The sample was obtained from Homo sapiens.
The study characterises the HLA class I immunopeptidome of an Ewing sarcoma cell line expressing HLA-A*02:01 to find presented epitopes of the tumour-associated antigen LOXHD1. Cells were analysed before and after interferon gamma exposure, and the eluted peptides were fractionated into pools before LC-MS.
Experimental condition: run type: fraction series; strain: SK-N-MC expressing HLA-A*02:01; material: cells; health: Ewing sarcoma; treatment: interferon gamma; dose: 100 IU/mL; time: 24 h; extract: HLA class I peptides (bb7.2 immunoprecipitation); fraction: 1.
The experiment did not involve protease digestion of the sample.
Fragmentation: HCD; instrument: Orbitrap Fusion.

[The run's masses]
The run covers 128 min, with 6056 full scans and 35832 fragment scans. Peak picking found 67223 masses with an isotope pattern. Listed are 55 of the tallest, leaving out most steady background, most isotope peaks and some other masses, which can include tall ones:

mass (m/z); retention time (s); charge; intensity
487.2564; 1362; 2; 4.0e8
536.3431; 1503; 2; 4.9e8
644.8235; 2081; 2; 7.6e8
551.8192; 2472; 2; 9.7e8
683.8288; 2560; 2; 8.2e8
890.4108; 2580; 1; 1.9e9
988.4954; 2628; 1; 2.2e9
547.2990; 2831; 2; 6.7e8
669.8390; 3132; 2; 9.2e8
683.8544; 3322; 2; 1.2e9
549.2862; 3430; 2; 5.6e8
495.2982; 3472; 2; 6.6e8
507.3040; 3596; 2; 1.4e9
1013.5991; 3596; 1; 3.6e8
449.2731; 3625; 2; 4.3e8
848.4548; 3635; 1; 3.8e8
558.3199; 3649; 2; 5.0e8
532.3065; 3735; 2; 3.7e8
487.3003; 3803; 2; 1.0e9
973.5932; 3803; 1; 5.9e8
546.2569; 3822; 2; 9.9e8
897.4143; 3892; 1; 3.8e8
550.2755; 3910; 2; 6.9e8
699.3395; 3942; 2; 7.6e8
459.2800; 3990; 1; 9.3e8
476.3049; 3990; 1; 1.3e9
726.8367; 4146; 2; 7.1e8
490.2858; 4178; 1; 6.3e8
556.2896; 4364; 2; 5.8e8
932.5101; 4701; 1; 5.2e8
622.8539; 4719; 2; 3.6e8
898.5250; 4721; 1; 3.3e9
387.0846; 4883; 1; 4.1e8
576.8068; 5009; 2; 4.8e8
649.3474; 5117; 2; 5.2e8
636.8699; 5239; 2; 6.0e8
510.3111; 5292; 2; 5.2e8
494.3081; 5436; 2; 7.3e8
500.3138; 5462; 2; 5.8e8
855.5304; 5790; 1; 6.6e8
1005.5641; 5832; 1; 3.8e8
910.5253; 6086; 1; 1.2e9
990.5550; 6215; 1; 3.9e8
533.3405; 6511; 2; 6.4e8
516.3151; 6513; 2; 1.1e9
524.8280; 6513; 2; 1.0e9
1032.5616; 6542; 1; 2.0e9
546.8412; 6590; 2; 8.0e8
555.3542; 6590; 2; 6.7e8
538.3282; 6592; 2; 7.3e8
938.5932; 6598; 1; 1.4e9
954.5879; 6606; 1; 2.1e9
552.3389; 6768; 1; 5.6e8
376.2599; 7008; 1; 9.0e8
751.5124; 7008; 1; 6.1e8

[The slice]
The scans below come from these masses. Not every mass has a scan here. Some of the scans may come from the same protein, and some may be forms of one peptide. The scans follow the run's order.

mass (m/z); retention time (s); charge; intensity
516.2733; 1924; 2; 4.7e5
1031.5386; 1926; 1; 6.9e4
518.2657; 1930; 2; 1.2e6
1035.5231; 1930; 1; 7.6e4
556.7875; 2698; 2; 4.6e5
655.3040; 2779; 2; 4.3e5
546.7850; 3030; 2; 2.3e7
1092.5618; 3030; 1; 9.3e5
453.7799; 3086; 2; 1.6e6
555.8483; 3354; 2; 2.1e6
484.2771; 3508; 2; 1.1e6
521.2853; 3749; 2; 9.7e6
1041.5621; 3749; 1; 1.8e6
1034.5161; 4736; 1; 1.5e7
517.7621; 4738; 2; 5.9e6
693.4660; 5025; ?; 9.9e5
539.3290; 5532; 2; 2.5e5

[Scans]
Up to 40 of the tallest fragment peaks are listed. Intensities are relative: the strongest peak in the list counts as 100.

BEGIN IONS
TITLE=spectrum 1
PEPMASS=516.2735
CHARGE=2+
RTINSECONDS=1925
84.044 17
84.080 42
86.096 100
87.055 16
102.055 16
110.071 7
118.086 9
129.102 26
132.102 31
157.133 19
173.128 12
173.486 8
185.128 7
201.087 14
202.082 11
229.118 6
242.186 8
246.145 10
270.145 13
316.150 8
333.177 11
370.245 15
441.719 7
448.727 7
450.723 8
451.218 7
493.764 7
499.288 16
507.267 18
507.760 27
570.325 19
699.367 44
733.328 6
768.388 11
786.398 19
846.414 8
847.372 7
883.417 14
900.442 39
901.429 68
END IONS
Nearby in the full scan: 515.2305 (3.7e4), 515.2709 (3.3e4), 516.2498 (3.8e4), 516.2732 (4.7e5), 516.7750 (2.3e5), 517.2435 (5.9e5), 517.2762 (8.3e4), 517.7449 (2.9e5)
Peak labels: 132.102 is y1 | 246.145 is y2 | 333.177 is y3 | 242.186 is b2 | 370.245 is b3 | 499.288 is b4 | 570.325 is b5 | 699.367 is b6 | 786.398 is b7 | 900.442 is b8 | 450.723 is b8^2 | 229.118 is y2-NH3 | 316.150 is y3-NH3 | 768.388 is b7-H2O | 883.417 is b8-NH3 | 441.719 is b8-H2O^2 | 507.267 is precursor-H2O^2 | 507.760 is precursor-NH3^2 | 201.087 is int EA | 202.082 is int SN | 84.044 is immonium E-H2O | 84.080 is immonium K-NH3 | 86.096 is immonium L/I | 87.055 is immonium N | 102.055 is immonium E
Sequence: KLQEAESNL
How sure: almost certain
Lower-ranked matches: -
Protein: Rho GTPase-activating protein 45 (ARHGAP45, Q92619)

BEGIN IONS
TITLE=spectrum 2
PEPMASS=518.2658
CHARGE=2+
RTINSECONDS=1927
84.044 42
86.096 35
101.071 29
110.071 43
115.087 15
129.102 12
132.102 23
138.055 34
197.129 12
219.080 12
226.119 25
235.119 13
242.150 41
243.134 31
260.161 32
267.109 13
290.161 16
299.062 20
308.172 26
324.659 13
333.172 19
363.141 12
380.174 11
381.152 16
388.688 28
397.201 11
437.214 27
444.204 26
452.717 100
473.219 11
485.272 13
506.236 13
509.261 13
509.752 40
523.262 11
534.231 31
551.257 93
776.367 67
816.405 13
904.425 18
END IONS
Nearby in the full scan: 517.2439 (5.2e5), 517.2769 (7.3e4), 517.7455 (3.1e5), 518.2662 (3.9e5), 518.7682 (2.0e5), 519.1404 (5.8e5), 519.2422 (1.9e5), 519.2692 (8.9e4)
Peak labels: 132.102 is y1 | 260.161 is y2 | 485.272 is y4 | 308.172 is b3 | 437.214 is b4 | 551.257 is b5 | 324.659 is b6^2 | 776.367 is b7 | 388.688 is b7^2 | 904.425 is b8 | 452.717 is b8^2 | 242.150 is y2-H2O | 243.134 is y2-NH3 | 290.161 is b3-H2O | 534.231 is b5-NH3 | 380.174 is b7-NH3^2 | 444.204 is b8-NH3^2 | 523.262 is a5 | 509.261 is precursor-H2O^2 | 509.752 is precursor-NH3^2 | 226.119 is int PQ | 267.109 is int HE | 363.141 is int HEN-H2O | 381.152 is int HEN | 84.044 is immonium E-H2O | 86.096 is immonium L/I | 101.071 is immonium Q | 110.071 is immonium H
Sequence: GIHENPQQL
How sure: almost certain
Lower-ranked matches: -
Protein: WD repeat and HMG-box DNA-binding protein 1 (WDHD1, O75717)

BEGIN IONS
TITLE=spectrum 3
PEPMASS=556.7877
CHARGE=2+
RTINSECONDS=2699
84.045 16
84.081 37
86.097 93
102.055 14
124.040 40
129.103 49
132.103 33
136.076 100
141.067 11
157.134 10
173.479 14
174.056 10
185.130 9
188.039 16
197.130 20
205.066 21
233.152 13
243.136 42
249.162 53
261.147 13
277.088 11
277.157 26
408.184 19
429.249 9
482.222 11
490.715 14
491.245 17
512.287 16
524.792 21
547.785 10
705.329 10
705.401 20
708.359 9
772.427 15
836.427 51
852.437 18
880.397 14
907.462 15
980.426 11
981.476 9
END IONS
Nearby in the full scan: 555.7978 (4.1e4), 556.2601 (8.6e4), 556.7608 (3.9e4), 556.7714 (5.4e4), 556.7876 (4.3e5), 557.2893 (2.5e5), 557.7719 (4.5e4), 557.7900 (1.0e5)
Peak labels: 132.103 is y1 | 261.147 is y2 | 408.184 is y3 | 836.427 is y7 | 277.157 is b2 | 705.401 is b6 | 852.437 is b7 | 981.476 is b8 | 491.245 is b8^2 | 243.136 is y2-H2O | 772.427 is y7-CH4SO | 249.162 is a2 | 524.792 is precursor-CH4SO^2 | 547.785 is precursor-H2O^2 | 277.088 is int M(+15.99)E | 429.249 is int KNSV | 84.045 is immonium E-H2O | 84.081 is immonium K-NH3 | 86.097 is immonium L/I | 102.055 is immonium E | 136.076 is immonium Y
Sequence: YLKNSVM(+15.99)EL
How sure: almost certain
Lower-ranked matches: -
Protein: Exportin-5 (XPO5, Q9HAV4)

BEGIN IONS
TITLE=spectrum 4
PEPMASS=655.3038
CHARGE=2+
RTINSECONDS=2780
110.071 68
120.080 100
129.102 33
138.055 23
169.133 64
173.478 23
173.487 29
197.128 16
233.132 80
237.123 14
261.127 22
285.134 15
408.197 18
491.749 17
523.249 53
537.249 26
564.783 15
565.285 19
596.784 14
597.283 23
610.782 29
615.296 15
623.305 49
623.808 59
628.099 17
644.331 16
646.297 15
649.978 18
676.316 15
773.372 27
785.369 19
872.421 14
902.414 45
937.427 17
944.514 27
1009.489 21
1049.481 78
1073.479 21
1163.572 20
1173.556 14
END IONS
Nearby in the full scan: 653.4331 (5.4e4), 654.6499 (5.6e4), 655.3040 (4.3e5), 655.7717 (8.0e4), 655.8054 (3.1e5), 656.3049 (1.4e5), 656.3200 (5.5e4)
Peak labels: 237.123 is y2 | 644.331 is y5 | 773.372 is y6 | 902.414 is y7 | 1049.481 is y8 | 261.127 is b2 | 408.197 is b3 | 1073.479 is b8 | 537.249 is b8^2 | 610.782 is b9^2 | 197.128 is b2-CH4SO | 1009.489 is b8-CH4SO | 233.132 is a2 | 623.305 is precursor-CH4SO^2 | 646.297 is precursor-H2O^2 | 285.134 is int HF | 110.071 is immonium H | 120.080 is immonium F | 623.808 is precursor-CH4SO^2 M+1
Sequence: M(+15.99)LFEERNHFA
How sure: almost certain
Lower-ranked matches: -
Protein: Chromosome-associated kinesin KIF4A (KIF4A, O95239)

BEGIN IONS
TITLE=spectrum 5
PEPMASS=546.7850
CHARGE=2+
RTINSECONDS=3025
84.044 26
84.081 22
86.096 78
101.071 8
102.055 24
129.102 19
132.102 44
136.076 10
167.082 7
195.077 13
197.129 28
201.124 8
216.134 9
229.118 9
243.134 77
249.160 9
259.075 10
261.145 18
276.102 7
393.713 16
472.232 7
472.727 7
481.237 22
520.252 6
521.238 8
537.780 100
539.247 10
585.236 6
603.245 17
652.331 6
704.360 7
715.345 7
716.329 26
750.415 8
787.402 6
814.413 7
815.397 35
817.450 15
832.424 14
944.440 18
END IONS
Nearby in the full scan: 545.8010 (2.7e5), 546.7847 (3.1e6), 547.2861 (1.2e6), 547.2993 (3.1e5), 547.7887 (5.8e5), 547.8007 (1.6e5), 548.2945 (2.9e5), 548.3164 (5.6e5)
Peak labels: 132.102 is y1 | 261.145 is y2 | 276.102 is b2 | 832.424 is b7 | 481.237 is b8^2 | 243.134 is y2-H2O | 259.075 is b2-NH3 | 603.245 is b5-NH3 | 715.345 is b6-H2O | 716.329 is b6-NH3 | 814.413 is b7-H2O | 815.397 is b7-NH3 | 944.440 is b8-NH3 | 472.232 is b8-H2O^2 | 472.727 is b8-NH3^2 | 101.071 is a1 | 537.780 is precursor-H2O^2 | 201.124 is int VE-CO | 216.134 is int SK | 229.118 is int VE | 84.044 is immonium E-H2O | 84.081 is immonium K-NH3 | 86.096 is immonium L/I | 102.055 is immonium E
Sequence: QM(+15.99)SKELVEL
How sure: highly likely
Lower-ranked matches: -
Protein: Chromosome-associated kinesin KIF4A (KIF4A, O95239)

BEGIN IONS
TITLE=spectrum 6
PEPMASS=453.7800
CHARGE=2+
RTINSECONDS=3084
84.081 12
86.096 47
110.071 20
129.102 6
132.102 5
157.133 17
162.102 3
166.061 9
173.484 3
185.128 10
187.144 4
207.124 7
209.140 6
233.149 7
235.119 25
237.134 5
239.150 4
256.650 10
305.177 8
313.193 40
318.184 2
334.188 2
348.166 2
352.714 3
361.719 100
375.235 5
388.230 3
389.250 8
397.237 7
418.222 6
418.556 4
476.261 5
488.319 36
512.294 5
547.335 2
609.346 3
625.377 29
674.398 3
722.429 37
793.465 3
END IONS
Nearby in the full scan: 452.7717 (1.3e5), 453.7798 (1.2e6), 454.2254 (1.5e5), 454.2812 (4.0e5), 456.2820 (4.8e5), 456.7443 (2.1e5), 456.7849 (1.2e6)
Peak labels: 132.102 is y1 | 233.149 is y2 | 389.250 is y3 | 488.319 is y4 | 625.377 is y5 | 313.193 is y5^2 | 722.429 is y6 | 361.719 is y6^2 | 793.465 is y7 | 397.237 is y7^2 | 185.128 is b2 | 388.230 is b7^2 | 352.714 is y6-H2O^2 | 157.133 is a2 | 207.124 is int PH-CO | 209.140 is int HV-CO | 235.119 is int PH | 237.134 is int HV | 334.188 is int PHV | 86.096 is immonium L/I | 110.071 is immonium H
Sequence: LAPHVRTL
How sure: almost certain
Lower-ranked matches: -
Protein: COP9 signalosome complex subunit 1 (GPS1, Q13098)

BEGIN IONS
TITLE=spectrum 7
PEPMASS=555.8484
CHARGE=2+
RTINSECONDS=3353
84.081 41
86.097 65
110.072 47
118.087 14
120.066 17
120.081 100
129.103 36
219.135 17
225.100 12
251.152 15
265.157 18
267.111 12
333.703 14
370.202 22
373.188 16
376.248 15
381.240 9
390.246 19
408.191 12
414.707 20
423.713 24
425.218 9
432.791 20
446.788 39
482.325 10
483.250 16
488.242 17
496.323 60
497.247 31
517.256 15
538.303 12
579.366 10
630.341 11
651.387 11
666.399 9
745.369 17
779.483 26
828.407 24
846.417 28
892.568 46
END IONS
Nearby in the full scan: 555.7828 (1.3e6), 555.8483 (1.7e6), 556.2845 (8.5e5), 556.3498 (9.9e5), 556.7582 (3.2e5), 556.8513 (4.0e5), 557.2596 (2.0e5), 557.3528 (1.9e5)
Peak labels: 120.066 is y1 | 219.135 is y2 | 579.366 is b5 | 666.399 is b6 | 333.703 is b6^2 | 779.483 is b7 | 390.246 is b7^2 | 892.568 is b8 | 446.788 is b8^2 | 496.323 is b9^2 | 651.387 is y6-H2O | 381.240 is b7-H2O^2 | 225.100 is int SH | 425.218 is int LSHS | 84.081 is immonium K-NH3 | 86.097 is immonium L/I | 110.072 is immonium H
Sequence: KLLSHSLLVT
How sure: almost certain
Lower-ranked matches: -
Protein: Hemoglobin subunit alpha (HBA, P01966, Bos taurus) (or a close relative), a common contaminant
Apparently also in the isolation window: HLHEIDTFV, 2+, precursor 555.78. Ions: 118.087 is y1 | 251.152 is b2 | 265.157 is y2 | 517.256 is b4 | 630.341 is b5 | 745.369 is b6 | 846.417 is b7

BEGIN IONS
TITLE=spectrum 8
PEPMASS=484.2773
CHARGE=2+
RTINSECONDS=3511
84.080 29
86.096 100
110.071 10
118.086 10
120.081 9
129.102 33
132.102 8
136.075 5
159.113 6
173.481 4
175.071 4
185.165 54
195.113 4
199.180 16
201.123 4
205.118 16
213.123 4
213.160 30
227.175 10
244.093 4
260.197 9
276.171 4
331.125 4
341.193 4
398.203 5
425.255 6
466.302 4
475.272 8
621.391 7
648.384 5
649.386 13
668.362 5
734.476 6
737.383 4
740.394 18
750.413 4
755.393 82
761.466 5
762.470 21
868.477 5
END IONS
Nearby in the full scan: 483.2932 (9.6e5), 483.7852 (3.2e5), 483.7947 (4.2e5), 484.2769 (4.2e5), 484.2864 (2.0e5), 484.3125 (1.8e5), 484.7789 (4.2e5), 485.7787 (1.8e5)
Peak labels: 132.102 is y1 | 260.197 is y2 | 668.362 is y6 | 755.393 is y7 | 868.477 is y8 | 213.160 is b2 | 737.383 is y7-H2O | 185.165 is a2 | 475.272 is precursor-H2O^2 | 175.071 is int SS | 201.123 is int IS | 276.171 is int FK | 84.080 is immonium K-NH3 | 86.096 is immonium L/I | 120.081 is immonium F
Sequence: VISSSSFKL
How sure: almost certain
Lower-ranked matches: -
Protein: COP9 signalosome complex subunit 1 (GPS1, Q13098)

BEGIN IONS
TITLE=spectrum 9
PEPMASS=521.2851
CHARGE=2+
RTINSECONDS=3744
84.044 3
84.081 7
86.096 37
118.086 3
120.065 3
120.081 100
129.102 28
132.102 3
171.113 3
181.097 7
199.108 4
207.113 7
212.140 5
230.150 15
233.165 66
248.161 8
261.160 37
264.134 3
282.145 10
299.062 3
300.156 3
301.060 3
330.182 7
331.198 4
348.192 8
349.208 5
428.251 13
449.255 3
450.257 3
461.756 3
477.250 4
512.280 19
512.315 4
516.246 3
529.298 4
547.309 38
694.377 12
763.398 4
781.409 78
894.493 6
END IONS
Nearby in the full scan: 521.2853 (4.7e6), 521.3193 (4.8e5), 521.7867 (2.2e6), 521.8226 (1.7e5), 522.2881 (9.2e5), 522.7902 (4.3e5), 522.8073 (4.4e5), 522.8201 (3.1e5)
Peak labels: 120.065 is y1 | 248.161 is y2 | 349.208 is y3 | 450.257 is y4 | 547.309 is y5 | 694.377 is y6 | 781.409 is y7 | 894.493 is y8 | 261.160 is b2 | 348.192 is b3 | 461.756 is b8^2 | 230.150 is y2-H2O | 331.198 is y3-H2O | 529.298 is y5-H2O | 763.398 is y7-H2O | 330.182 is b3-H2O | 477.250 is b4-H2O | 233.165 is a2 | 512.280 is precursor-H2O^2 | 171.113 is int PT-CO | 181.097 is int PT-H2O | 199.108 is int PT | 282.145 is int PTT-H2O | 300.156 is int PTT | 428.251 is int PTTK | 84.081 is immonium K-NH3 | 86.096 is immonium L/I | 120.081 is immonium F
Sequence: FLSFPTTKT
How sure: almost certain
Lower-ranked matches: -
Protein: Hemoglobin subunit alpha (HBA, P01966, Bos taurus) (or a close relative), a common contaminant

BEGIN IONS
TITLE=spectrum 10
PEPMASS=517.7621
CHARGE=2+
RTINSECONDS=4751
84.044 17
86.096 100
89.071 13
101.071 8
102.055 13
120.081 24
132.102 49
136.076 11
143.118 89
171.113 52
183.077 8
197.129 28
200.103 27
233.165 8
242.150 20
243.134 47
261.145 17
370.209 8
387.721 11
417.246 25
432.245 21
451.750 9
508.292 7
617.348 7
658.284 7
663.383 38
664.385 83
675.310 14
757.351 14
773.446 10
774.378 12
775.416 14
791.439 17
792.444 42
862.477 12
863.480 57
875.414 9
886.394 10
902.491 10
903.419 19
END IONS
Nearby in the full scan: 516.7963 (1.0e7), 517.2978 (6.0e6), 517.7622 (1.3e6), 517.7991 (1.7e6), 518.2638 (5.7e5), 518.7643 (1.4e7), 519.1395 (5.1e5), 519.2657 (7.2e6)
Peak labels: 132.102 is y1 | 261.145 is y2 | 675.310 is b6 | 774.378 is b7 | 903.419 is b8 | 243.134 is y2-H2O | 658.284 is b6-NH3 | 757.351 is b7-NH3 | 886.394 is b8-NH3 | 233.165 is a2 | 84.044 is immonium E-H2O | 86.096 is immonium L/I | 102.055 is immonium E | 120.081 is immonium F
Sequence: FLNDNAVEI
How sure: highly likely
Lower-ranked matches: -
Protein: WD repeat and HMG-box DNA-binding protein 1 (WDHD1, O75717)
Apparently also in the isolation window: GLAQFVREI, 2+, precursor 516.80. Ions: 171.113 is b2 | 242.150 is b3 | 370.209 is b4 | 417.246 is y3 | 663.383 is y5 | 791.439 is y6 | 862.477 is y7

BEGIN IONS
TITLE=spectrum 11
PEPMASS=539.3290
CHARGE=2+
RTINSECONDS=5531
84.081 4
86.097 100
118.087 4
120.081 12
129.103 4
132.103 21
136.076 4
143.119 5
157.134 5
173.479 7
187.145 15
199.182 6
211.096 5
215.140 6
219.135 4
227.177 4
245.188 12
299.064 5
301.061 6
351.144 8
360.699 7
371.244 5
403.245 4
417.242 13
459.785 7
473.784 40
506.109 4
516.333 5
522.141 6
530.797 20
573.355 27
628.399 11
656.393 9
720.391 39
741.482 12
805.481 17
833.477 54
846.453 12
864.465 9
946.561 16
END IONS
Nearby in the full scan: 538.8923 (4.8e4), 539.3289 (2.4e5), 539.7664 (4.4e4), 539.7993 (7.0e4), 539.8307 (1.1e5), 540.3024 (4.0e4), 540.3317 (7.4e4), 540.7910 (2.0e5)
Peak labels: 132.103 is y1 | 245.188 is y2 | 516.333 is b4 | 573.355 is b5 | 720.391 is b6 | 360.699 is b6^2 | 833.477 is b7 | 417.242 is b7^2 | 946.561 is b8 | 473.784 is b8^2 | 227.177 is y2-H2O | 656.393 is b6-CH4SO | 805.481 is a7 | 86.097 is immonium L/I | 120.081 is immonium F
Sequence: RLFVGM(+15.99)ILI
How sure: almost certain
Lower-ranked matches: -
Protein: V-type proton ATPase 16 kDa proteolipid subunit c (ATP6V0C, P27449)

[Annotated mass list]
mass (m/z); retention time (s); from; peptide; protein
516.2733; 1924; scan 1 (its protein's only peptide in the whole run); KLQEAESNL; ARHGAP45 (rests on one peptide)
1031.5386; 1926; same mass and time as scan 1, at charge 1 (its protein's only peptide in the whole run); KLQEAESNL; ARHGAP45 (rests on one peptide)
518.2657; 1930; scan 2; GIHENPQQL; WDHD1
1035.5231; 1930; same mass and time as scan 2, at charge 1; GIHENPQQL; WDHD1
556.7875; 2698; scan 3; YLKNSVM(+15.99)EL; XPO5
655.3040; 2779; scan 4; M(+15.99)LFEERNHFA; KIF4A
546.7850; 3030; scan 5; QM(+15.99)SKELVEL; KIF4A
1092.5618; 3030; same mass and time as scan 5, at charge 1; QM(+15.99)SKELVEL; KIF4A
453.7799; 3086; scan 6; LAPHVRTL; GPS1
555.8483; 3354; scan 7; KLLSHSLLVT; HBA of Bos taurus (or a close relative), a contaminant
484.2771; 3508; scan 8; VISSSSFKL; GPS1
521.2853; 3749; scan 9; FLSFPTTKT; HBA of Bos taurus (or a close relative), a contaminant
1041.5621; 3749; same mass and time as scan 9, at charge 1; FLSFPTTKT; HBA of Bos taurus (or a close relative), a contaminant
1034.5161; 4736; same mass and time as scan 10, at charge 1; FLNDNAVEI; WDHD1
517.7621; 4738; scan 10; FLNDNAVEI; WDHD1
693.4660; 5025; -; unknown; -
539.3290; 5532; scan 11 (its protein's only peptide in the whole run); RLFVGM(+15.99)ILI; ATP6V0C (rests on one peptide)

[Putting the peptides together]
- Scans 2 and 10: 2 peptides of WD repeat and HMG-box DNA-binding protein 1 (WDHD1, O75717). These scans cover residues 338-346 and 679-687 of its 1129 residues.
- Scans 4 and 5: 2 peptides of Chromosome-associated kinesin KIF4A (KIF4A, O95239). These scans cover residues 521-529 and 901-910 of its 1232 residues.
- Scans 6 and 8: 2 peptides of COP9 signalosome complex subunit 1 (GPS1, Q13098). These scans cover residues 310-318 and 358-365 of its 491 residues.
- Scans 7 and 9: 2 peptides of Hemoglobin subunit alpha (HBA, P01966, Bos taurus), a common contaminant. These scans cover residues 34-42 and 100-109 of its 142 residues.